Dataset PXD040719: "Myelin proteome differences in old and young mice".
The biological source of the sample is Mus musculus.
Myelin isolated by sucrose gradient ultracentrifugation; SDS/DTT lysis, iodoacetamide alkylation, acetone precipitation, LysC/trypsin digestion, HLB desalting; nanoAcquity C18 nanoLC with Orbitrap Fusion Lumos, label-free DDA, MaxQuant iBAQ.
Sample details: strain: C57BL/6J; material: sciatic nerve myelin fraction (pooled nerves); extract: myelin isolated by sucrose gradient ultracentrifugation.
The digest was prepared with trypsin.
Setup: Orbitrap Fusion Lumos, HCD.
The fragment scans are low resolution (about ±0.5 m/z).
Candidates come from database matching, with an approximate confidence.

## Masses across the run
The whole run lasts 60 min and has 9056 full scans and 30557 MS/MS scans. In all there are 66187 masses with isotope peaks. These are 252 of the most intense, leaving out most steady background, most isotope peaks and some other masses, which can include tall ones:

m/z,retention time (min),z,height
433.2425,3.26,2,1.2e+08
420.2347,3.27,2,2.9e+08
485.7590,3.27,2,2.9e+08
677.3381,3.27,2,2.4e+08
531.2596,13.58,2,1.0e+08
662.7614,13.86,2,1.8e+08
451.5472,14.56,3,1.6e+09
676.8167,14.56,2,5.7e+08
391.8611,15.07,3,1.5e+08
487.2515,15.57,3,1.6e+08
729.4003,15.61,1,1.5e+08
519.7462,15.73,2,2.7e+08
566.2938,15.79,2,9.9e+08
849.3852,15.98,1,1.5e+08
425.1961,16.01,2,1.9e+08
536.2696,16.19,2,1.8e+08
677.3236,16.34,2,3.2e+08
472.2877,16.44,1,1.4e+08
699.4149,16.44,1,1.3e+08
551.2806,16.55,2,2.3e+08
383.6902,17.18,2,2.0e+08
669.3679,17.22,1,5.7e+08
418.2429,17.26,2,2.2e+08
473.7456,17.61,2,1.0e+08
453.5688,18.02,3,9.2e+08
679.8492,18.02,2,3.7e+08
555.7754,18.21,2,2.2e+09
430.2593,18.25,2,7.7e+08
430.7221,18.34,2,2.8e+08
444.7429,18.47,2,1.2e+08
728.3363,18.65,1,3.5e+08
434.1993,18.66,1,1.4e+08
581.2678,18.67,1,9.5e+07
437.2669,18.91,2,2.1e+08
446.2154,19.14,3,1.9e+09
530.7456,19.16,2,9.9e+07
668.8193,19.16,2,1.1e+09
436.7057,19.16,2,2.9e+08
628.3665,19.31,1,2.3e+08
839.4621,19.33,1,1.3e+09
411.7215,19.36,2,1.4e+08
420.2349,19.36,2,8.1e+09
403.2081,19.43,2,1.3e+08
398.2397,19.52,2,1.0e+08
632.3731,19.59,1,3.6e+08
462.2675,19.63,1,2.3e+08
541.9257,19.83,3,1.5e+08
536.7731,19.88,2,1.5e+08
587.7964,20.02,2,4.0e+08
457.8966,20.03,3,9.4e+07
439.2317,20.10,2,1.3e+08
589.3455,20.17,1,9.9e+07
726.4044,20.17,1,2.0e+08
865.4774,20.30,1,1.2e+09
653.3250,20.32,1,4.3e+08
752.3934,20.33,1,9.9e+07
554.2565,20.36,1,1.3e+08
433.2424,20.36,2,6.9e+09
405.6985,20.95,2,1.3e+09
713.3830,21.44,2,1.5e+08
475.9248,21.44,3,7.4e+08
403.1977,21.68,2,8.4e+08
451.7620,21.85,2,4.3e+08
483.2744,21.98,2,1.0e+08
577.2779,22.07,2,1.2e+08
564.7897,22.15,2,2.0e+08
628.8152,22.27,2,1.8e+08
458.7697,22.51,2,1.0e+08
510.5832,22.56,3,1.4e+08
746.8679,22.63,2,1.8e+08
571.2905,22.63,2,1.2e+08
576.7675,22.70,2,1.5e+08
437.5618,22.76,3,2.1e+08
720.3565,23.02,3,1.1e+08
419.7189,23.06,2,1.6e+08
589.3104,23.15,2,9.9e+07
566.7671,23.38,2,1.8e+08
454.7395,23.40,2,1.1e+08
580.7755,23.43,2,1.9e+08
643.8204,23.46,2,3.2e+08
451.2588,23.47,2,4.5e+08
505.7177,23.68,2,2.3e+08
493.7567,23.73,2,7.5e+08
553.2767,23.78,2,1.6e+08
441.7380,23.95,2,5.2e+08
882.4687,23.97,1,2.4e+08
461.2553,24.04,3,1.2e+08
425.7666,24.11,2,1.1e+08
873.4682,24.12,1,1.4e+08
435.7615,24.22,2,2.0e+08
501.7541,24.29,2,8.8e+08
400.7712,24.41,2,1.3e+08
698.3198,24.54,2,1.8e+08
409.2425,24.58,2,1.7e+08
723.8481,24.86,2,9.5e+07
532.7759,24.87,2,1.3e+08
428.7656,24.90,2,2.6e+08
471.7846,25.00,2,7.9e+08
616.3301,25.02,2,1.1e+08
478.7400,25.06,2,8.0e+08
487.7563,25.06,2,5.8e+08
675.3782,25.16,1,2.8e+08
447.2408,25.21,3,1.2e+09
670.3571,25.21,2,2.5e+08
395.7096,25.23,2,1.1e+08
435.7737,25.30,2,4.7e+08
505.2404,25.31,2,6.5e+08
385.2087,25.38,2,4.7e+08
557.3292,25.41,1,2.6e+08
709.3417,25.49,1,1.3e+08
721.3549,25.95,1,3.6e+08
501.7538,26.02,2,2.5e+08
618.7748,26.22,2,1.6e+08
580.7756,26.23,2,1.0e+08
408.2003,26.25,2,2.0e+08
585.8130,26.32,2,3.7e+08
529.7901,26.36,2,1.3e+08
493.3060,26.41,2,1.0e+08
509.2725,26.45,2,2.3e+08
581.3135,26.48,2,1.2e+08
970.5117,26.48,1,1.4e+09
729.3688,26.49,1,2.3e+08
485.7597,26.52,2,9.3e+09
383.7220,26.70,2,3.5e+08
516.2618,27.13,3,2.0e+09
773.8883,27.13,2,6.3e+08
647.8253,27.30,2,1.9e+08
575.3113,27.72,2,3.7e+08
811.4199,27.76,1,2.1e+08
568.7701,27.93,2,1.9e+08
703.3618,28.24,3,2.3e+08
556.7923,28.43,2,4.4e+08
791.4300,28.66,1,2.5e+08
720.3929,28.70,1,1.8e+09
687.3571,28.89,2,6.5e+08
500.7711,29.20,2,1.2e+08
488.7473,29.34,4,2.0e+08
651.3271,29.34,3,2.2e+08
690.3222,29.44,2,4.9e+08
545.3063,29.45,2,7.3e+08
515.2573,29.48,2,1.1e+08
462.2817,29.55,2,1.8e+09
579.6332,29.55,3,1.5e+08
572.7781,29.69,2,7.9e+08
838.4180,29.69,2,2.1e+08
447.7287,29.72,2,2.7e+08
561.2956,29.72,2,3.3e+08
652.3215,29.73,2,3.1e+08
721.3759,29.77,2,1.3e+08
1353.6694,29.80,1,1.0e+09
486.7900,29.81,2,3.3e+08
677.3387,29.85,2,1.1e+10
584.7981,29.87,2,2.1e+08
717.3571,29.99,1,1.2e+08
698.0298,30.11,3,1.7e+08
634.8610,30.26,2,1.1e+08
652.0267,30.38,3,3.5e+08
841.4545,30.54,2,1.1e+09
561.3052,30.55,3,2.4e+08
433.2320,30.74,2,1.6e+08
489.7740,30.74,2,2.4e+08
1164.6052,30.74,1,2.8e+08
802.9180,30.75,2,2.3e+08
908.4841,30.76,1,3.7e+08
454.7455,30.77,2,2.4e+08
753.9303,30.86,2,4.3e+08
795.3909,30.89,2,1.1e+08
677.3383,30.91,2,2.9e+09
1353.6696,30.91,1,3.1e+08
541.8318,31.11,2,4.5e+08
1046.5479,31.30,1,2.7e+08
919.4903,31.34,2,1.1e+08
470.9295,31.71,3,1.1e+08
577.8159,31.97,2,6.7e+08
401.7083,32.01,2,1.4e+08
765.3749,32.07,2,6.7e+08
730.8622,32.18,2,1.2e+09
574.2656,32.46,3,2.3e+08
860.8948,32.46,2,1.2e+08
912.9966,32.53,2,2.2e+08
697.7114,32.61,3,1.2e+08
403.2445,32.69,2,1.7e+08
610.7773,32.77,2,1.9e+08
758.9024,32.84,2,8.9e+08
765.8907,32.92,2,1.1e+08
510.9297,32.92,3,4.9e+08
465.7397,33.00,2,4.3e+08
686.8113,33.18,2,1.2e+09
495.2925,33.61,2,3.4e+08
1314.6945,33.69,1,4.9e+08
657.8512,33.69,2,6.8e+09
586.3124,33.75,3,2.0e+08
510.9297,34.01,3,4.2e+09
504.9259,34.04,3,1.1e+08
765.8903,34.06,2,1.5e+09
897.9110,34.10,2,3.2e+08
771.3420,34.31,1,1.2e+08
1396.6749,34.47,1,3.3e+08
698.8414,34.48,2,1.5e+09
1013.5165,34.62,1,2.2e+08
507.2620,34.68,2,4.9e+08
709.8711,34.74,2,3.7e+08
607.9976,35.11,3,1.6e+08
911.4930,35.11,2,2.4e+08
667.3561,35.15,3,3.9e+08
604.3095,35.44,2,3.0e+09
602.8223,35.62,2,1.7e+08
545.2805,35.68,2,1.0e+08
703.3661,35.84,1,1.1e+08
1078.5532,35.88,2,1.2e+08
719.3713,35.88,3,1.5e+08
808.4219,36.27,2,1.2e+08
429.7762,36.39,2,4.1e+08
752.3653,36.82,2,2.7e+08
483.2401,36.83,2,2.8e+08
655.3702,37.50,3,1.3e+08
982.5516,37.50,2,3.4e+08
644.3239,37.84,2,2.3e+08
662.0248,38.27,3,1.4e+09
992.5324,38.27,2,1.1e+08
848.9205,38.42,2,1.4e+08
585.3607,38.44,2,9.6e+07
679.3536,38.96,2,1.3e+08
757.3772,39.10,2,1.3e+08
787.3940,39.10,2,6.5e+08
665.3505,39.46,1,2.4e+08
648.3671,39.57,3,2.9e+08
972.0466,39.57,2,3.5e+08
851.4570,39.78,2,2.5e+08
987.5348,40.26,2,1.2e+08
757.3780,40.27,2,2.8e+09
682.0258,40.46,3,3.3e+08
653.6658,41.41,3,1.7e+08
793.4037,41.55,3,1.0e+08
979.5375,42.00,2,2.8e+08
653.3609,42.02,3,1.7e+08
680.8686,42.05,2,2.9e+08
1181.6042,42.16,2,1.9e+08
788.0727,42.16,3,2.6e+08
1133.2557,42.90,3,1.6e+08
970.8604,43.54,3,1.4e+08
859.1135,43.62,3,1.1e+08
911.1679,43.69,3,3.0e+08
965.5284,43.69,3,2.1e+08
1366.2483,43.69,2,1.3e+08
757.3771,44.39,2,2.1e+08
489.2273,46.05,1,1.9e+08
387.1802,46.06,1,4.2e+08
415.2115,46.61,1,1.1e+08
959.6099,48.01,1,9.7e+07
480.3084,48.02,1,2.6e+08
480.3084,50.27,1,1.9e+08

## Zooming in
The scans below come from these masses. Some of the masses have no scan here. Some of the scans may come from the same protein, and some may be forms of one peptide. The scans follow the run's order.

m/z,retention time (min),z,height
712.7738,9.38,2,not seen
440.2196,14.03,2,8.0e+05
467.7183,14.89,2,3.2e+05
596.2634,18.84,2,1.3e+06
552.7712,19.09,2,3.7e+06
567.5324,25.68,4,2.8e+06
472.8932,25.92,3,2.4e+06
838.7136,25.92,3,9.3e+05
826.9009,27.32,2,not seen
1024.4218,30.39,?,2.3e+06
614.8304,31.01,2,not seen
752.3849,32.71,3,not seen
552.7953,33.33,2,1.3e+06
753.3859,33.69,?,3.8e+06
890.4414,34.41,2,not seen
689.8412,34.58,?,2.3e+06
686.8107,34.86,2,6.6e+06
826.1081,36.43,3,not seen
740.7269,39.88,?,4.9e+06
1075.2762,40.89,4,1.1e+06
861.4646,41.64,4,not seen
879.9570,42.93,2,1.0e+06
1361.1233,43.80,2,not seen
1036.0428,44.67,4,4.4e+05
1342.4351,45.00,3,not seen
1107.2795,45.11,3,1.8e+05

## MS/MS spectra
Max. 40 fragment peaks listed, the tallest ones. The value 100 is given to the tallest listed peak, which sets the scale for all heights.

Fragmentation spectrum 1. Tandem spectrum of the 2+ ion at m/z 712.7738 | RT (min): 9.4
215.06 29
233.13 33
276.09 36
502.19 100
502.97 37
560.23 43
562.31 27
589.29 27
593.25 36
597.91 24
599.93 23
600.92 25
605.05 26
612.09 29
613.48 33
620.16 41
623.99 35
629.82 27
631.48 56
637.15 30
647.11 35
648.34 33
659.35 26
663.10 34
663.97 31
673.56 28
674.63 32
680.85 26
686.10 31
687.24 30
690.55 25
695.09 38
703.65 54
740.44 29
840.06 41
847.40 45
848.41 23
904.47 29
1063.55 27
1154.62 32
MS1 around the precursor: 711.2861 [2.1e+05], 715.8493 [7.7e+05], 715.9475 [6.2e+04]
Proposed peptide: ECEDTSEEPEEK
How sure: very high
Marked peaks:
215.06 29 b2-H2O
233.13 33 b2
276.09 36 y2
502.19 100 y4
502.97 37 n/a
560.23 43 b5-H2O
562.31 27 n/a
589.29 27 n/a
593.25 36 n/a
597.91 24 n/a
599.93 23 n/a
600.92 25 n/a
605.05 26 n/a
612.09 29 n/a
613.48 33 n/a
620.16 41 n/a
623.99 35 n/a
629.82 27 n/a
631.48 56 y5
637.15 30 n/a
647.11 35 n/a
648.34 33 n/a
659.35 26 n/a
663.10 34 n/a
663.97 31 n/a
673.56 28 n/a
674.63 32 n/a
680.85 26 n/a
686.10 31 n/a
687.24 30 n/a
690.55 25 n/a
695.09 38 n/a
703.65 54 precursor-H2O++
740.44 29 n/a
840.06 41 n/a
847.40 45 y7
848.41 23 y7 isotope
904.47 29 n/a
1063.55 27 y9
1154.62 32 n/a

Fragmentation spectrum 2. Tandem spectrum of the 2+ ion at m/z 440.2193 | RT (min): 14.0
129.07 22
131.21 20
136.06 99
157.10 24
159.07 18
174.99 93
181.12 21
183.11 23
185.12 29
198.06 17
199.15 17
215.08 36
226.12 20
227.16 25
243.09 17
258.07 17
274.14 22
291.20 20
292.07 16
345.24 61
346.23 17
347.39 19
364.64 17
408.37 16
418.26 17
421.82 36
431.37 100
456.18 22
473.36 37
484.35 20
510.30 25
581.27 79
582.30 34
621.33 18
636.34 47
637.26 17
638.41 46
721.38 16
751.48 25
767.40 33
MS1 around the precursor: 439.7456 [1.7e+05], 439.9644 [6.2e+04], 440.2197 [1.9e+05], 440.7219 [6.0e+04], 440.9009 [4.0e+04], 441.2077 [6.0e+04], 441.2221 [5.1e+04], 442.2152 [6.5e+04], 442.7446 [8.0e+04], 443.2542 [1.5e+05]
Proposed peptide: QDYQAVR
How sure: very high
Marked peaks:
129.07 22 n/a
131.21 20 n/a
136.06 99 Y immonium
157.10 24 y1-H2O
159.07 18 n/a
174.99 93 y1
181.12 21 n/a
183.11 23 n/a
185.12 29 n/a
198.06 17 n/a
199.15 17 n/a
215.08 36 n/a
226.12 20 b2-H2O
227.16 25 b2-NH3
243.09 17 n/a
258.07 17 n/a
274.14 22 y2
291.20 20 n/a
292.07 16 n/a
345.24 61 y3
346.23 17 n/a
347.39 19 n/a
364.64 17 n/a
408.37 16 n/a
418.26 17 n/a
421.82 36 n/a
431.37 100 precursor-H2O++
456.18 22 y4-NH3
473.36 37 y4
484.35 20 n/a
510.30 25 n/a
581.27 79 n/a
582.30 34 n/a
621.33 18 n/a
636.34 47 y5
637.26 17 y5 isotope
638.41 46 n/a
721.38 16 n/a
751.48 25 y6
767.40 33 n/a

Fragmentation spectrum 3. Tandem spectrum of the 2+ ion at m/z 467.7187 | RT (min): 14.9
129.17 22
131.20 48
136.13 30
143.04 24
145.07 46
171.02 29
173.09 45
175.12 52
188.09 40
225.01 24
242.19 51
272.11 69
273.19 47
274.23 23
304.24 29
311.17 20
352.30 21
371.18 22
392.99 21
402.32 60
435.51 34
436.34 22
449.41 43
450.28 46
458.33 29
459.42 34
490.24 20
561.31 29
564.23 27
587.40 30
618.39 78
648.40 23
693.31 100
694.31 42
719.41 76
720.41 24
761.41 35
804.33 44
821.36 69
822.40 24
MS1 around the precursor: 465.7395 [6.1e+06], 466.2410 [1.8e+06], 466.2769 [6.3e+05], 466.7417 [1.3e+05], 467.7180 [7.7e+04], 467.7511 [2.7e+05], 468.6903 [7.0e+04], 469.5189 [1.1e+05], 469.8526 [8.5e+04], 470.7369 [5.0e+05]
Proposed peptide: IQEMEER
How sure: moderate
Marked peaks:
129.17 22 n/a
131.20 48 n/a
136.13 30 n/a
143.04 24 n/a
145.07 46 n/a
171.02 29 n/a
173.09 45 n/a
175.12 52 y1
188.09 40 n/a
225.01 24 b2-NH3
242.19 51 b2
272.11 69 n/a
273.19 47 n/a
274.23 23 n/a
304.24 29 y2
311.17 20 n/a
352.30 21 n/a
371.18 22 b3
392.99 21 n/a
402.32 60 n/a
435.51 34 n/a
436.34 22 n/a
449.41 43 n/a
450.28 46 n/a
458.33 29 n/a
459.42 34 n/a
490.24 20 n/a
561.31 29 n/a
564.23 27 y4
587.40 30 n/a
618.39 78 n/a
648.40 23 n/a
693.31 100 y5
694.31 42 y5 isotope
719.41 76 n/a
720.41 24 n/a
761.41 35 n/a
804.33 44 n/a
821.36 69 y6
822.40 24 y6 isotope

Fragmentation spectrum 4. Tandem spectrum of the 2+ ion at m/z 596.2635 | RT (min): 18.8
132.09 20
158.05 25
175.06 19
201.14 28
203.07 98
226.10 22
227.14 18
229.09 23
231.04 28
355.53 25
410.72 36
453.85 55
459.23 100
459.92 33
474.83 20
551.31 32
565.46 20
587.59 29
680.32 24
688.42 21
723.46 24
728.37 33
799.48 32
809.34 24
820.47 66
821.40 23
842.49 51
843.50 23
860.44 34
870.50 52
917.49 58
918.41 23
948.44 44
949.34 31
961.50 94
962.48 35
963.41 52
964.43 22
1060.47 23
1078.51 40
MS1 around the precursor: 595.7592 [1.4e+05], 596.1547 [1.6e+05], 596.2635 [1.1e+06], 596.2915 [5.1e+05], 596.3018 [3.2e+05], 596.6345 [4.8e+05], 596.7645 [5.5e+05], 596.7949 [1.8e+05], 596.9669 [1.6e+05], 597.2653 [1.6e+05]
Proposed peptide: LDGPEEAECTK
How sure: very high
Marked peaks:
132.09 20 n/a
158.05 25 n/a
175.06 19 n/a
201.14 28 a2
203.07 98 n/a
226.10 22 n/a
227.14 18 n/a
229.09 23 b2
231.04 28 y2-NH3
355.53 25 n/a
410.72 36 n/a
453.85 55 y8++
459.23 100 n/a
459.92 33 n/a
474.83 20 n/a
551.31 32 y5
565.46 20 n/a
587.59 29 precursor-H2O++
680.32 24 y6
688.42 21 n/a
723.46 24 n/a
728.37 33 n/a
799.48 32 n/a
809.34 24 y7
820.47 66 n/a
821.40 23 n/a
842.49 51 n/a
843.50 23 n/a
860.44 34 n/a
870.50 52 n/a
917.49 58 n/a
918.41 23 n/a
948.44 44 n/a
949.34 31 n/a
961.50 94 n/a
962.48 35 n/a
963.41 52 y9
964.43 22 y9 isotope
1060.47 23 y10-H2O
1078.51 40 y10

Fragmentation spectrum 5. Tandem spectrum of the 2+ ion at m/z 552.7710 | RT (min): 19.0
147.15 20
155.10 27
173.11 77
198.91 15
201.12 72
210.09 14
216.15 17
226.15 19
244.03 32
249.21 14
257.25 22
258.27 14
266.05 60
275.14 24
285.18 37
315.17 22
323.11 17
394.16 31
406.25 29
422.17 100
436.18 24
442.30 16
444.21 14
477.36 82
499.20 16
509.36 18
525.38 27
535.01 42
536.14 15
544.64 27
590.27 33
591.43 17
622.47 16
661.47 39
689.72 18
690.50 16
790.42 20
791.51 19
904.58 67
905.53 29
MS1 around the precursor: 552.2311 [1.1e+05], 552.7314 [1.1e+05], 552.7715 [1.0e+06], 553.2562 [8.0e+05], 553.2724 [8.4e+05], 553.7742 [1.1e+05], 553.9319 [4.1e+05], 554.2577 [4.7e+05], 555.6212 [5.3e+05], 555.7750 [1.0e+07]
Proposed peptide: AENEALAMQK
How sure: very high
Marked peaks:
147.15 20 y1
155.10 27 n/a
173.11 77 a2
198.91 15 n/a
201.12 72 b2
210.09 14 n/a
216.15 17 n/a
226.15 19 n/a
244.03 32 n/a
249.21 14 n/a
257.25 22 y2-H2O
258.27 14 n/a
266.05 60 n/a
275.14 24 y2
285.18 37 n/a
315.17 22 b3
323.11 17 n/a
394.16 31 n/a
406.25 29 y3
422.17 100 n/a
436.18 24 n/a
442.30 16 n/a
444.21 14 b4
477.36 82 y4
499.20 16 n/a
509.36 18 n/a
525.38 27 n/a
535.01 42 n/a
536.14 15 n/a
544.64 27 n/a
590.27 33 y5
591.43 17 y5 isotope
622.47 16 n/a
661.47 39 y6
689.72 18 n/a
690.50 16 n/a
790.42 20 y7
791.51 19 n/a
904.58 67 y8
905.53 29 y8 isotope

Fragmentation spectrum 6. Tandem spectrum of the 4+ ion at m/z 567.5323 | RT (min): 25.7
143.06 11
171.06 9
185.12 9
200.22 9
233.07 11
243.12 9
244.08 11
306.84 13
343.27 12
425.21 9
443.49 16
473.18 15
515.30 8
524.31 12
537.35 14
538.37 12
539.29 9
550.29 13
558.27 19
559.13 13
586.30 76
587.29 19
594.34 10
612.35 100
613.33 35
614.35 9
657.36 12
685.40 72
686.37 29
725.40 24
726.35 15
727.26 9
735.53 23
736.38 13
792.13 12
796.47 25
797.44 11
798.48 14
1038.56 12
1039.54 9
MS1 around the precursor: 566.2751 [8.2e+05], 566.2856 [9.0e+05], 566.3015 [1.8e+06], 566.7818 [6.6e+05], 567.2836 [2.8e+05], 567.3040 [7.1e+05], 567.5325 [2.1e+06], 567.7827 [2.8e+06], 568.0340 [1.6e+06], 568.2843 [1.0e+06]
Proposed peptide: KDDGGIVICEAQNQALPSGHSK
How sure: very high
Marked peaks:
143.06 11 n/a
171.06 9 n/a
185.12 9 n/a
200.22 9 n/a
233.07 11 n/a
243.12 9 n/a
244.08 11 b2
306.84 13 y6++
343.27 12 b7++
425.21 9 n/a
443.49 16 n/a
473.18 15 b5
515.30 8 y5
524.31 12 n/a
537.35 14 n/a
538.37 12 n/a
539.29 9 n/a
550.29 13 n/a
558.27 19 a6
559.13 13 n/a
586.30 76 b6
587.29 19 b6 isotope
594.34 10 y6-H2O
612.35 100 y6
613.33 35 y6 isotope
614.35 9 n/a
657.36 12 a7
685.40 72 b7
686.37 29 b7 isotope
725.40 24 y7
726.35 15 y7 isotope
727.26 9 n/a
735.53 23 y14++
736.38 13 n/a
792.13 12 y15++
796.47 25 y8
797.44 11 y8 isotope
798.48 14 b8
1038.56 12 y10
1039.54 9 y10 isotope

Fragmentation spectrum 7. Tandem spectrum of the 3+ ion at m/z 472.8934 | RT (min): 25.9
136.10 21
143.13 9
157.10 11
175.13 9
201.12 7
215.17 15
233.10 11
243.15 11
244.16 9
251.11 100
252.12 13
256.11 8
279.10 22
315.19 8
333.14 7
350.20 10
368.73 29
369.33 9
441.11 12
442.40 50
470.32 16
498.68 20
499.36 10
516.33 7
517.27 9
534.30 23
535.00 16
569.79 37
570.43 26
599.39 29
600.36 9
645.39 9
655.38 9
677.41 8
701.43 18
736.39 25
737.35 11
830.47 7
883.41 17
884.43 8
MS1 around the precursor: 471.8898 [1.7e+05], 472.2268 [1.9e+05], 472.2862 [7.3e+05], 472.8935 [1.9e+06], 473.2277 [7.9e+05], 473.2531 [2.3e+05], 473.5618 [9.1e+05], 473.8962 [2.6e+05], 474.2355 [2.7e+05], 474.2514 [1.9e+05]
Proposed peptide: DYAAIFHEHTGR
How sure: very high
Marked peaks:
136.10 21 Y immonium
143.13 9 n/a
157.10 11 y1-H2O
175.13 9 y1
201.12 7 n/a
215.17 15 y2-NH3
233.10 11 n/a
243.15 11 n/a
244.16 9 n/a
251.11 100 a2
252.12 13 n/a
256.11 8 n/a
279.10 22 b2
315.19 8 y3-H2O
333.14 7 n/a
350.20 10 b3
368.73 29 y6++
369.33 9 n/a
441.11 12 n/a
442.40 50 y7++
470.32 16 y4
498.68 20 y8++
499.36 10 n/a
516.33 7 b5-H2O
517.27 9 n/a
534.30 23 b5 or y9++
535.00 16 n/a
569.79 37 y10++
570.43 26 n/a
599.39 29 y5
600.36 9 y5 isotope
645.39 9 n/a
655.38 9 n/a
677.41 8 n/a
701.43 18 n/a
736.39 25 y6
737.35 11 y6 isotope
830.47 7 n/a
883.41 17 y7
884.43 8 y7 isotope

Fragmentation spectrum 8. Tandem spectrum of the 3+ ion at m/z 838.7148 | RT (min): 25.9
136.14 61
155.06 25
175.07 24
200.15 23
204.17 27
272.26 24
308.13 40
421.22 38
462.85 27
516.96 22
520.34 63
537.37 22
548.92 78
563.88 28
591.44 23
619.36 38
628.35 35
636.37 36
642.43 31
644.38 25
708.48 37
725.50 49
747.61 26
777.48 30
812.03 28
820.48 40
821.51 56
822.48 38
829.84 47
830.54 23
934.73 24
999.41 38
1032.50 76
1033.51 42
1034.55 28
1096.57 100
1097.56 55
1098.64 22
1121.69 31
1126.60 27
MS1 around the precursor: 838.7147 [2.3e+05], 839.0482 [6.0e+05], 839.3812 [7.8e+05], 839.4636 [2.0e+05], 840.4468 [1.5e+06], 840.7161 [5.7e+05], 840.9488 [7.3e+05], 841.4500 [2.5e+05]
Proposed peptide: VAHIVAGEM(+15.99)DSYEPGAYTEGVM(+15.99)R
How sure: very high
Marked peaks:
136.14 61 Y immonium
155.06 25 b3++
175.07 24 y1
200.15 23 n/a
204.17 27 n/a
272.26 24 n/a
308.13 40 b3
421.22 38 y3 or b4
462.85 27 b9++
516.96 22 n/a
520.34 63 b5
537.37 22 n/a
548.92 78 y10++
563.88 28 b11++
591.44 23 b6
619.36 38 n/a
628.35 35 n/a
636.37 36 b12-H2O++
642.43 31 n/a
644.38 25 n/a
708.48 37 y6
725.50 49 n/a
747.61 26 n/a
777.48 30 b8
812.03 28 n/a
820.48 40 n/a
821.51 56 n/a
822.48 38 n/a
829.84 47 n/a
830.54 23 n/a
934.73 24 n/a
999.41 38 y9
1032.50 76 n/a
1033.51 42 n/a
1034.55 28 n/a
1096.57 100 y10
1097.56 55 y10 isotope
1098.64 22 n/a
1121.69 31 n/a
1126.60 27 b11

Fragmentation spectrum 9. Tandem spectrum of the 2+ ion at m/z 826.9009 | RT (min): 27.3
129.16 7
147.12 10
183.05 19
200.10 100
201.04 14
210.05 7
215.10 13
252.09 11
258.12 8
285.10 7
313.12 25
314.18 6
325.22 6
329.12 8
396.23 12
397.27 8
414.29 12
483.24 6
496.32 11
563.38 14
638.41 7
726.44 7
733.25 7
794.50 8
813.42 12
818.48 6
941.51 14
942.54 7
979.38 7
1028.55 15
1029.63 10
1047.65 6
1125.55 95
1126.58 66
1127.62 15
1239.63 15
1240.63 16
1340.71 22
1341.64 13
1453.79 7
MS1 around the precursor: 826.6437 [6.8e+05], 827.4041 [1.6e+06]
Proposed peptide: AQITNPSGASTECFVK
How sure: very high
Marked peaks:
129.16 7 y1-H2O
147.12 10 y1
183.05 19 b2-NH3
200.10 100 b2
201.04 14 n/a
210.05 7 n/a
215.10 13 n/a
252.09 11 n/a
258.12 8 n/a
285.10 7 a3
313.12 25 b3
314.18 6 n/a
325.22 6 n/a
329.12 8 n/a
396.23 12 b4-H2O
397.27 8 n/a
414.29 12 b4
483.24 6 n/a
496.32 11 y4
563.38 14 y11++
638.41 7 n/a
726.44 7 y6
733.25 7 n/a
794.50 8 n/a
813.42 12 y7
818.48 6 n/a
941.51 14 y9
942.54 7 y9 isotope
979.38 7 n/a
1028.55 15 y10 or b11
1029.63 10 n/a
1047.65 6 n/a
1125.55 95 y11
1126.58 66 y11 isotope
1127.62 15 n/a
1239.63 15 y12
1240.63 16 n/a
1340.71 22 y13
1341.64 13 y13 isotope
1453.79 7 y14

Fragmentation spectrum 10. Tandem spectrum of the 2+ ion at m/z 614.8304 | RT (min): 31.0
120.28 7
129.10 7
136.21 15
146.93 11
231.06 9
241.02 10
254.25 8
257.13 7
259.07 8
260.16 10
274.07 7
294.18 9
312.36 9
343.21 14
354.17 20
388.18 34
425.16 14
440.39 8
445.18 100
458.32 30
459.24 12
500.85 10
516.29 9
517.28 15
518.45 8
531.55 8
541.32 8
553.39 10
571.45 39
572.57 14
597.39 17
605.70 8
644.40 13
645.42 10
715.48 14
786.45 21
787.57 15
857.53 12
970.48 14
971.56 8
Proposed peptide: EELAAALQEVR
How sure: very high
Marked peaks:
120.28 7 n/a
129.10 7 n/a
136.21 15 n/a
146.93 11 n/a
231.06 9 a2
241.02 10 b2-H2O
254.25 8 n/a
257.13 7 y2-NH3
259.07 8 b2
260.16 10 n/a
274.07 7 y2
294.18 9 n/a
312.36 9 n/a
343.21 14 n/a
354.17 20 b3-H2O
388.18 34 n/a
425.16 14 b4-H2O
440.39 8 n/a
445.18 100 n/a
458.32 30 n/a
459.24 12 n/a
500.85 10 n/a
516.29 9 n/a
517.28 15 n/a
518.45 8 n/a
531.55 8 n/a
541.32 8 n/a
553.39 10 n/a
571.45 39 n/a
572.57 14 n/a
597.39 17 n/a
605.70 8 precursor-H2O++
644.40 13 y5
645.42 10 n/a
715.48 14 y6
786.45 21 y7
787.57 15 n/a
857.53 12 y8
970.48 14 y9
971.56 8 y9 isotope

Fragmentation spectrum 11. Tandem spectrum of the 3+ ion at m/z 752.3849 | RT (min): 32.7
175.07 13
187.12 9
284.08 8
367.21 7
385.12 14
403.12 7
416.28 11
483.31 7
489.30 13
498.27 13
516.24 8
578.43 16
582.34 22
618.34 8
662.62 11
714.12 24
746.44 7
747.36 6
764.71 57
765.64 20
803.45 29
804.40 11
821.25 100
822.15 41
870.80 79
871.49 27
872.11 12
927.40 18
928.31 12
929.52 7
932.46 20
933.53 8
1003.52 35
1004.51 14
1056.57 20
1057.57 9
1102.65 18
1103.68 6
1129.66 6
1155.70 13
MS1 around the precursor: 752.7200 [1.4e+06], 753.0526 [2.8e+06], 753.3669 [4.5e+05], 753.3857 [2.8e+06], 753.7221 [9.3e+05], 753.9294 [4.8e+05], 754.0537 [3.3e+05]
Proposed peptide: EGDTLVLTCAVTGNPRPN(+0.98)QIR
How sure: moderate
Other candidates: EGDTLVLTCAVTGN(+0.98)PRPNQIR, very low; EGDTLVLTCAVTGNPRPNQ(+0.98)IR, very low
Too few site-determining ions to place the modification firmly.
Marked peaks for the leading candidate:
175.07 13 y1
187.12 9 b2
284.08 8 b3-H2O
367.21 7 n/a
385.12 14 b4-H2O
403.12 7 b4
416.28 11 y3
483.31 7 n/a
489.30 13 n/a
498.27 13 b5-H2O or y8++
516.24 8 b5
578.43 16 n/a
582.34 22 n/a
618.34 8 n/a
662.62 11 y12++
714.12 24 y13++
746.44 7 precursor-H2O+++
747.36 6 n/a
764.71 57 y14++
765.64 20 n/a
803.45 29 n/a
804.40 11 n/a
821.25 100 y15++
822.15 41 n/a
870.80 79 y16++
871.49 27 n/a
872.11 12 n/a
927.40 18 y17++
928.31 12 n/a
929.52 7 n/a
932.46 20 b9
933.53 8 b9 isotope
1003.52 35 b10
1004.51 14 b10 isotope
1056.57 20 n/a
1057.57 9 n/a
1102.65 18 b11
1103.68 6 b11 isotope
1129.66 6 n/a
1155.70 13 n/a

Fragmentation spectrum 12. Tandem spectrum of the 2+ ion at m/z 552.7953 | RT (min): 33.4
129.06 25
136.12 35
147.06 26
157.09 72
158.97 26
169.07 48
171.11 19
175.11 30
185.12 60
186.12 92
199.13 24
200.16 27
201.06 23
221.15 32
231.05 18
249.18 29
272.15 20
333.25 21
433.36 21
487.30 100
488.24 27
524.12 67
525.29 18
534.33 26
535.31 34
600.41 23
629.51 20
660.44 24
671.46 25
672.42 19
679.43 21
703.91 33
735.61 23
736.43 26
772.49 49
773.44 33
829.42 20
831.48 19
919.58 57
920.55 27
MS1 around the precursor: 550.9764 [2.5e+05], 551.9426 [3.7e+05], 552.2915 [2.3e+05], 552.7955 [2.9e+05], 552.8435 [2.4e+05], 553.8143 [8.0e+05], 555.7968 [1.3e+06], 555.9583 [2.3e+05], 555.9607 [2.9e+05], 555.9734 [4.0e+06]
Proposed peptide: GQFTALPGWK
How sure: very high
Marked peaks:
129.06 25 y1-H2O
136.12 35 n/a
147.06 26 y1
157.09 72 n/a
158.97 26 n/a
169.07 48 b2-NH3
171.11 19 n/a
175.11 30 n/a
185.12 60 n/a
186.12 92 b2
199.13 24 n/a
200.16 27 n/a
201.06 23 n/a
221.15 32 n/a
231.05 18 n/a
249.18 29 n/a
272.15 20 n/a
333.25 21 y2 or b3
433.36 21 n/a
487.30 100 y4
488.24 27 n/a
524.12 67 n/a
525.29 18 n/a
534.33 26 n/a
535.31 34 n/a
600.41 23 y5
629.51 20 n/a
660.44 24 n/a
671.46 25 y6
672.42 19 n/a
679.43 21 n/a
703.91 33 n/a
735.61 23 n/a
736.43 26 n/a
772.49 49 y7
773.44 33 n/a
829.42 20 n/a
831.48 19 n/a
919.58 57 y8
920.55 27 y8 isotope

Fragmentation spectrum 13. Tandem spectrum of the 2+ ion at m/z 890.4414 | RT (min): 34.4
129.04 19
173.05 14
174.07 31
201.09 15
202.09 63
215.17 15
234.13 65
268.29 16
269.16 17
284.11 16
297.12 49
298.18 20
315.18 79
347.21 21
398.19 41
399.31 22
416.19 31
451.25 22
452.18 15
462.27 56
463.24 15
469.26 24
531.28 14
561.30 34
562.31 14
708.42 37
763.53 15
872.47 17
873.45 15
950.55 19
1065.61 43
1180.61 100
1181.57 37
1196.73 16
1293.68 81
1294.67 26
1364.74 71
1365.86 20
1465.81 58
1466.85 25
Proposed peptide: NSLTALDDNQFVDISK
How sure: very high
Marked peaks:
129.04 19 y1-H2O
173.05 14 n/a
174.07 31 a2
201.09 15 n/a
202.09 63 b2
215.17 15 n/a
234.13 65 y2
268.29 16 n/a
269.16 17 n/a
284.11 16 n/a
297.12 49 b3-H2O
298.18 20 n/a
315.18 79 b3
347.21 21 y3
398.19 41 b4-H2O
399.31 22 n/a
416.19 31 b4
451.25 22 n/a
452.18 15 n/a
462.27 56 y4
463.24 15 y4 isotope
469.26 24 b5-H2O
531.28 14 n/a
561.30 34 y5
562.31 14 y5 isotope
708.42 37 y6
763.53 15 n/a
872.47 17 n/a
873.45 15 n/a
950.55 19 y8
1065.61 43 y9
1180.61 100 y10
1181.57 37 y10 isotope
1196.73 16 n/a
1293.68 81 y11
1294.67 26 y11 isotope
1364.74 71 y12
1365.86 20 y12 isotope
1465.81 58 y13
1466.85 25 y13 isotope

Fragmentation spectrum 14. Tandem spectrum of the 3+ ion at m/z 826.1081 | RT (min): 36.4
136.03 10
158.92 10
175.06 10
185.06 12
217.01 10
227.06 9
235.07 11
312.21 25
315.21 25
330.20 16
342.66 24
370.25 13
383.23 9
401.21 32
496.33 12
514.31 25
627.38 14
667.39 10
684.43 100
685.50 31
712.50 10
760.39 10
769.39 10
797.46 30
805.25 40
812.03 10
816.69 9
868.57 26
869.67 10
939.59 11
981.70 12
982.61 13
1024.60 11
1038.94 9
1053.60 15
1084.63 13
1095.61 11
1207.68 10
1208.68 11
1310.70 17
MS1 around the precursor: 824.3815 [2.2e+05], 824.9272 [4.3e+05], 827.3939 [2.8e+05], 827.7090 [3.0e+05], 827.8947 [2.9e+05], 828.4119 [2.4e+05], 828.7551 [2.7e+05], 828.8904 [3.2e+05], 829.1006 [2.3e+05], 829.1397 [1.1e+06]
Proposed peptide: DTIALLCKPEPELNAAIPSANPAK
How sure: very high
Marked peaks:
136.03 10 n/a
158.92 10 n/a
175.06 10 n/a
185.06 12 n/a
217.01 10 b2
227.06 9 n/a
235.07 11 n/a
312.21 25 b3-H2O
315.21 25 y3
330.20 16 b3
342.66 24 y7++
370.25 13 n/a
383.23 9 b4-H2O
401.21 32 b4
496.33 12 b5-H2O
514.31 25 b5
627.38 14 b6
667.39 10 y7-NH3
684.43 100 y7
685.50 31 y7 isotope
712.50 10 b13++ or b7-H2O
760.39 10 b14-H2O++
769.39 10 b14++
797.46 30 y8
805.25 40 b15++
812.03 10 n/a
816.69 9 n/a
868.57 26 y9
869.67 10 y9 isotope
939.59 11 y10
981.70 12 n/a
982.61 13 n/a
1024.60 11 b20++
1038.94 9 y20++
1053.60 15 y11
1084.63 13 b10
1095.61 11 n/a
1207.68 10 n/a
1208.68 11 n/a
1310.70 17 b12

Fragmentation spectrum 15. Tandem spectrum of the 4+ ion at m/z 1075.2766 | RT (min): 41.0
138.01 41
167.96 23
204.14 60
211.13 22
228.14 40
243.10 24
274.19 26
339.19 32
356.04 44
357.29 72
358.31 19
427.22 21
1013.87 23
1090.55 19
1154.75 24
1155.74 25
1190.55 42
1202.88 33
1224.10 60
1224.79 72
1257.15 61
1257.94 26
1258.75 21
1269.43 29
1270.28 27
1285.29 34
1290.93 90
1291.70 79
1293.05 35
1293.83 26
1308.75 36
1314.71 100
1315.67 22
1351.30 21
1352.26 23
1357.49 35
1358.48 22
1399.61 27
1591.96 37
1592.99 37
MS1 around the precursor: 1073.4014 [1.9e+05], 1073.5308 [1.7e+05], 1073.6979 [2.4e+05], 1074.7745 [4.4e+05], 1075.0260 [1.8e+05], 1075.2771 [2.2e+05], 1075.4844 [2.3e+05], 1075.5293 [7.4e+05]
Proposed peptide: LNQATVTSNRPGLFYGQCSEICGSNHSFMPIVLEM(+15.99)VPLK picked at isotope +1
How sure: very low
Other candidates: LNQATVTSN(+0.98)RPGLFYGQCSEICGSNHSFMPIVLEM(+15.99)VPLK, very low; LNQATVTSNRPGLFYGQCSEICGSN(+0.98)HSFMPIVLEM(+15.99)VPLK, very low
Marked peaks for the leading candidate:
138.01 41 n/a
167.96 23 n/a
204.14 60 n/a
211.13 22 b2-NH3
228.14 40 b2
243.10 24 y2-NH3
274.19 26 n/a
339.19 32 y3-H2O or b3-NH3
356.04 44 b3
357.29 72 y3
358.31 19 y3 isotope
427.22 21 b4
1013.87 23 n/a
1090.55 19 n/a
1154.75 24 y10
1155.74 25 y31-H2O+++
1190.55 42 y32+++
1202.88 33 n/a
1224.10 60 n/a
1224.79 72 n/a
1257.15 61 n/a
1257.94 26 n/a
1258.75 21 n/a
1269.43 29 n/a
1270.28 27 n/a
1285.29 34 n/a
1290.93 90 y35+++
1291.70 79 n/a
1293.05 35 n/a
1293.83 26 n/a
1308.75 36 n/a
1314.71 100 y36+++ or b36+++
1315.67 22 n/a
1351.30 21 n/a
1352.26 23 n/a
1357.49 35 y37+++
1358.48 22 n/a
1399.61 27 y25++
1591.96 37 n/a
1592.99 37 n/a

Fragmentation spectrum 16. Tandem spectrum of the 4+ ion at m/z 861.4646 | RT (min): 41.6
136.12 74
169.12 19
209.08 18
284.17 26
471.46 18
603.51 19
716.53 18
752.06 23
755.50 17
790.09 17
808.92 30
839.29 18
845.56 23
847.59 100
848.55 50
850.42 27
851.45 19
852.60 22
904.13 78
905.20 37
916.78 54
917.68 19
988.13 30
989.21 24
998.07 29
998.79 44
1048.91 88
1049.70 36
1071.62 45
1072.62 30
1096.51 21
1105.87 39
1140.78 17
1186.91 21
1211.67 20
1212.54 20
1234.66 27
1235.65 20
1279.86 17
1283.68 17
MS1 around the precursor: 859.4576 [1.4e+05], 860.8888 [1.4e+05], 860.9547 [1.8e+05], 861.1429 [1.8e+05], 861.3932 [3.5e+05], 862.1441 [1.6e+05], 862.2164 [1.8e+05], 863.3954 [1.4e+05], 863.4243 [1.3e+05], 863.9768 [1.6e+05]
Proposed peptide: IPFLATGGQGEYLTYICLSVTNKKPTQASITK
How sure: high
Marked peaks:
136.12 74 Y immonium
169.12 19 n/a
209.08 18 n/a
284.17 26 n/a
471.46 18 b4
603.51 19 n/a
716.53 18 n/a
752.06 23 y14++
755.50 17 n/a
790.09 17 n/a
808.92 30 y15++
839.29 18 n/a
845.56 23 y8
847.59 100 n/a
848.55 50 n/a
850.42 27 n/a
851.45 19 n/a
852.60 22 n/a
904.13 78 n/a
905.20 37 n/a
916.78 54 y17++
917.68 19 n/a
988.13 30 n/a
989.21 24 n/a
998.07 29 y18++
998.79 44 n/a
1048.91 88 y19++
1049.70 36 n/a
1071.62 45 b11
1072.62 30 b11 isotope
1096.51 21 n/a
1105.87 39 n/a
1140.78 17 n/a
1186.91 21 y21++
1211.67 20 n/a
1212.54 20 n/a
1234.66 27 b12
1235.65 20 n/a
1279.86 17 y23++
1283.68 17 n/a

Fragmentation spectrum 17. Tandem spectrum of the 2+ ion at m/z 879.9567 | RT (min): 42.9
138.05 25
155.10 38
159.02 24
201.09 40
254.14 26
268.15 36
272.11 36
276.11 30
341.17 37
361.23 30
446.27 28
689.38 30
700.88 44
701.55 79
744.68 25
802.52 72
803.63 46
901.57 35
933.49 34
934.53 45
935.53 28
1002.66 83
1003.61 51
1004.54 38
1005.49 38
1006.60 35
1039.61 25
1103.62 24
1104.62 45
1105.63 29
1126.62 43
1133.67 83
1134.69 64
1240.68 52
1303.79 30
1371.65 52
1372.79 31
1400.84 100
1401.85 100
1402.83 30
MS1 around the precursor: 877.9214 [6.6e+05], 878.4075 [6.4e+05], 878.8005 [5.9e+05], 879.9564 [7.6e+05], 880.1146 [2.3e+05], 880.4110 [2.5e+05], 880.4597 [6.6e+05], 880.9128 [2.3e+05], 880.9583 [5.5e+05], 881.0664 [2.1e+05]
Proposed peptide: EAASPGLMTVLQDTLGR
How sure: very high
Marked peaks:
138.05 25 n/a
155.10 38 n/a
159.02 24 n/a
201.09 40 b2
254.14 26 b3-H2O
268.15 36 n/a
272.11 36 b3
276.11 30 n/a
341.17 37 b4-H2O
361.23 30 n/a
446.27 28 y4
689.38 30 y6
700.88 44 y13++
701.55 79 n/a
744.68 25 y14++
802.52 72 y7
803.63 46 y7 isotope
901.57 35 y8
933.49 34 n/a
934.53 45 n/a
935.53 28 n/a
1002.66 83 y9
1003.61 51 y9 isotope
1004.54 38 n/a
1005.49 38 n/a
1006.60 35 n/a
1039.61 25 n/a
1103.62 24 n/a
1104.62 45 n/a
1105.63 29 n/a
1126.62 43 n/a
1133.67 83 y10
1134.69 64 y10 isotope
1240.68 52 n/a
1303.79 30 y12
1371.65 52 n/a
1372.79 31 n/a
1400.84 100 y13
1401.85 100 y13 isotope
1402.83 30 n/a

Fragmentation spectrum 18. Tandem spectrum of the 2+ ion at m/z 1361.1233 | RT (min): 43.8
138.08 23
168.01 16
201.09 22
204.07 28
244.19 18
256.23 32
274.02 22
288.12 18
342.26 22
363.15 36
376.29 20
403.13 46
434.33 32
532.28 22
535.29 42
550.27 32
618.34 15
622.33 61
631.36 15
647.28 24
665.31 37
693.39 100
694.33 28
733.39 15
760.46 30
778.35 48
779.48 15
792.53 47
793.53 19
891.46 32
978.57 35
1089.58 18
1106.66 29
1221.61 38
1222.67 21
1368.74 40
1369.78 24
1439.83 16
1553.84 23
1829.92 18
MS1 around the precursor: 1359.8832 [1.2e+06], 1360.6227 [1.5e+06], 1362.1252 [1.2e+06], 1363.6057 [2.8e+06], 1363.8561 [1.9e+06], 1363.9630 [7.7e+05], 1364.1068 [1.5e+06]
Proposed peptide: DSAEFDLLFENAFDQWVASTASEK picked at isotope +1
How sure: very high
Marked peaks:
138.08 23 n/a
168.01 16 n/a
201.09 22 n/a
204.07 28 n/a
244.19 18 n/a
256.23 32 b3-H2O
274.02 22 b3
288.12 18 n/a
342.26 22 n/a
363.15 36 y3
376.29 20 n/a
403.13 46 b4
434.33 32 y4
532.28 22 b5-H2O
535.29 42 y5
550.27 32 b5
618.34 15 n/a
622.33 61 y6
631.36 15 n/a
647.28 24 b6-H2O
665.31 37 b6
693.39 100 y7
694.33 28 y7 isotope
733.39 15 n/a
760.46 30 b7-H2O
778.35 48 b7
779.48 15 b7 isotope
792.53 47 y8
793.53 19 y8 isotope
891.46 32 b8
978.57 35 y9
1089.58 18 y10-NH3
1106.66 29 y10
1221.61 38 y11
1222.67 21 y11 isotope
1368.74 40 y12
1369.78 24 y12 isotope
1439.83 16 y13
1553.84 23 y14
1829.92 18 y16

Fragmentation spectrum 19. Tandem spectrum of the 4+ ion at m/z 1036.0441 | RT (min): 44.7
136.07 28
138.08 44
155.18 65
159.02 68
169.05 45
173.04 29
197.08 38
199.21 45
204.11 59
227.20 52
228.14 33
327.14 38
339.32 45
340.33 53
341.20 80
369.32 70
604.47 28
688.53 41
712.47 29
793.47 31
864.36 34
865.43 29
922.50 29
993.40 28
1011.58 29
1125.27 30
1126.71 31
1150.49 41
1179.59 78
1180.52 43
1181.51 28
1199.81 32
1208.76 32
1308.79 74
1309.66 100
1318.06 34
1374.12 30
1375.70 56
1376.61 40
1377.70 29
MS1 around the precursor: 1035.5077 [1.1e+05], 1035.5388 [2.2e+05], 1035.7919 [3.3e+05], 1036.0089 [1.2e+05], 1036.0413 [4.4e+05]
Proposed peptide: AIVDGNLKLILGLVWTLILHYSISMPVWEDEGDDDAK picked at isotope +2
How sure: low
Marked peaks:
136.07 28 Y immonium
138.08 44 n/a
155.18 65 n/a
159.02 68 W immonium
169.05 45 n/a
173.04 29 n/a
197.08 38 n/a
199.21 45 n/a
204.11 59 n/a
227.20 52 n/a
228.14 33 n/a
327.14 38 n/a
339.32 45 n/a
340.33 53 n/a
341.20 80 n/a
369.32 70 n/a
604.47 28 b12++
688.53 41 y12++
712.47 29 n/a
793.47 31 b8-H2O
864.36 34 y8
865.43 29 n/a
922.50 29 b25+++
993.40 28 y9
1011.58 29 n/a
1125.27 30 b30-H2O+++
1126.71 31 n/a
1150.49 41 n/a
1179.59 78 y10
1180.52 43 y10 isotope
1181.51 28 n/a
1199.81 32 n/a
1208.76 32 n/a
1308.79 74 n/a
1309.66 100 n/a
1318.06 34 n/a
1374.12 30 b25-H2O++
1375.70 56 y12
1376.61 40 y12 isotope
1377.70 29 n/a

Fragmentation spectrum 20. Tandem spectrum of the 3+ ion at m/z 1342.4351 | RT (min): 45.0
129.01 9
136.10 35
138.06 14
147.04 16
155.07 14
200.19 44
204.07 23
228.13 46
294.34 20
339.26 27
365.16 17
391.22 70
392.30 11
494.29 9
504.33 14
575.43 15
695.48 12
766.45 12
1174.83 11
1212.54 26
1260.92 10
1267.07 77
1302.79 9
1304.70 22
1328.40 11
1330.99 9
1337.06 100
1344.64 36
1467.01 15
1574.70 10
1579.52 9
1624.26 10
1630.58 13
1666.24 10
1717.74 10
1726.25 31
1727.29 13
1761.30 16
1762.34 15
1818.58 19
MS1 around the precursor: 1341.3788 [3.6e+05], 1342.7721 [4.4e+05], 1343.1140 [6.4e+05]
Proposed peptide: NLYIAGFSLLLSFLLRRLVTLISQ(+0.98)QATLLASNEAFK
How sure: very low
Other candidates: NLYIAGFSLLLSFLLRRLVTLISQQ(+0.98)ATLLASNEAFK, very low
Too few site-determining ions to place the modification firmly.
Marked peaks for the leading candidate:
129.01 9 y1-H2O
136.10 35 Y immonium
138.06 14 n/a
147.04 16 y1
155.07 14 n/a
200.19 44 a2
204.07 23 n/a
228.13 46 b2
294.34 20 y2
339.26 27 n/a
365.16 17 y3
391.22 70 b3
392.30 11 b3 isotope
494.29 9 y4
504.33 14 b4
575.43 15 b5
695.48 12 y6
766.45 12 y7
1174.83 11 y32+++
1212.54 26 y33+++
1260.92 10 y34-H2O+++
1267.07 77 y34+++
1302.79 9 b23++
1304.70 22 y35+++
1328.40 11 n/a
1330.99 9 n/a
1337.06 100 n/a
1344.64 36 n/a
1467.01 15 b26++
1574.70 10 n/a
1579.52 9 n/a
1624.26 10 y29++
1630.58 13 b29++
1666.24 10 b30++
1717.74 10 n/a
1726.25 31 y31++
1727.29 13 n/a
1761.30 16 y32++
1762.34 15 n/a
1818.58 19 n/a

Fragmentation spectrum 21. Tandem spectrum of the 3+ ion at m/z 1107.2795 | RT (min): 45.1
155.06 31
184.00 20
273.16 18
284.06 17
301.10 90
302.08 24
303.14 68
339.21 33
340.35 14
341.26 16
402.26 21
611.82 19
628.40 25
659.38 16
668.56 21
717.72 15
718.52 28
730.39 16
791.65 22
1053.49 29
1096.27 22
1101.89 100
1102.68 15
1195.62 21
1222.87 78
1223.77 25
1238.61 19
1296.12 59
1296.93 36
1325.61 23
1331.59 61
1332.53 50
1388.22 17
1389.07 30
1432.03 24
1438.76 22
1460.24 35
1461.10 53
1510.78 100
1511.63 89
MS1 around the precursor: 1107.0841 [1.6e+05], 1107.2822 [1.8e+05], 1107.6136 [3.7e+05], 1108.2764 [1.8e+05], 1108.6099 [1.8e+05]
Proposed peptide: YHTGSLAFGSLILAIVQIIRVMLEYLDQR
How sure: high
Marked peaks:
155.06 31 n/a
184.00 20 n/a
273.16 18 a2
284.06 17 n/a
301.10 90 b2
302.08 24 n/a
303.14 68 y2
339.21 33 n/a
340.35 14 n/a
341.26 16 n/a
402.26 21 b3
611.82 19 n/a
628.40 25 n/a
659.38 16 b6
668.56 21 n/a
717.72 15 n/a
718.52 28 y11++
730.39 16 b7
791.65 22 n/a
1053.49 29 n/a
1096.27 22 n/a
1101.89 100 n/a
1102.68 15 n/a
1195.62 21 n/a
1222.87 78 n/a
1223.77 25 n/a
1238.61 19 n/a
1296.12 59 y22++
1296.93 36 n/a
1325.61 23 n/a
1331.59 61 y23++
1332.53 50 n/a
1388.22 17 y24++
1389.07 30 n/a
1432.03 24 n/a
1438.76 22 n/a
1460.24 35 y26++
1461.10 53 n/a
1510.78 100 y27++
1511.63 89 n/a

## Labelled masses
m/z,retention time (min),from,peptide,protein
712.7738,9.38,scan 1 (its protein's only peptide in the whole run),ECEDTSEEPEEK,Slc43a2 (rests on one peptide)
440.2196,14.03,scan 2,QDYQAVR,Atp2b4
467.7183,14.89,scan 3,IQEMEER (uncertain),-
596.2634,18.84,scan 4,LDGPEEAECTK,Apoh
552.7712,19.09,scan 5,AENEALAMQK,Bcap31
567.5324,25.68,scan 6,KDDGGIVICEAQNQALPSGHSK,Cadm4
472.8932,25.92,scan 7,DYAAIFHEHTGR,Ctnna3
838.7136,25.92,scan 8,VAHIVAGEM(+15.99)DSYEPGAYTEGVM(+15.99)R,Ctnna3
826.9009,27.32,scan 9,AQITNPSGASTECFVK,Flnb
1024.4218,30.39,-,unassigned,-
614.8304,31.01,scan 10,EELAAALQEVR,Ctnna3
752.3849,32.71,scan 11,EGDTLVLTCAVTGNPRPN(+0.98)QIR (site uncertain),Cadm4
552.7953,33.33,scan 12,GQFTALPGWK,Avil
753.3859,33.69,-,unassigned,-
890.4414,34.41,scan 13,NSLTALDDNQFVDISK,Ctnna3
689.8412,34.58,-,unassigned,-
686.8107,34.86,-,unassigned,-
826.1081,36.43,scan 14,DTIALLCKPEPELNAAIPSANPAK,Pdcd6ip
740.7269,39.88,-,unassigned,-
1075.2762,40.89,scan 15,LNQATVTSNRPGLFYGQCSEICGSNHSFMPIVLEM(+15.99)VPLK picked at isotope +1 (only a guess),"Mtco2, if the peptide is right"
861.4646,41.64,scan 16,IPFLATGGQGEYLTYICLSVTNKKPTQASITK,Stxbp6
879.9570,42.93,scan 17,EAASPGLMTVLQDTLGR,Avil
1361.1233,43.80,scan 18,DSAEFDLLFENAFDQWVASTASEK picked at isotope +1,Stxbp6
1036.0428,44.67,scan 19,AIVDGNLKLILGLVWTLILHYSISMPVWEDEGDDDAK picked at isotope +2 (uncertain),"Flnb, if the peptide is right"
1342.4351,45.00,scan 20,NLYIAGFSLLLSFLLRRLVTLISQ(+0.98)QATLLASNEAFK (only a guess),"Bcap31, if the peptide is right"
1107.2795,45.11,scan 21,YHTGSLAFGSLILAIVQIIRVMLEYLDQR,Slc44a2

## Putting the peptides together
- Scans 6 and 11: 2 peptides of Cell adhesion molecule 4 (Cadm4, Q8R464). These scans cover residues 191-212 and 237-257 of its 388 residues.
- Scans 7, 8, 10 and 13: 4 peptides of Catenin alpha-3 (Ctnna3, Q65CL1). These scans cover residues 85-95, 413-424, 547-569 and 596-611 of its 895 residues.
- Scans 12 and 17: 2 peptides of Advillin (Avil, O88398). These scans cover residues 213-229 and 799-808 of its 819 residues.
- Scans 16 and 18: 2 peptides of Syntaxin-binding protein 6 (Stxbp6, Q8R3T5). These scans cover residues 33-64 and 96-119 of its 210 residues.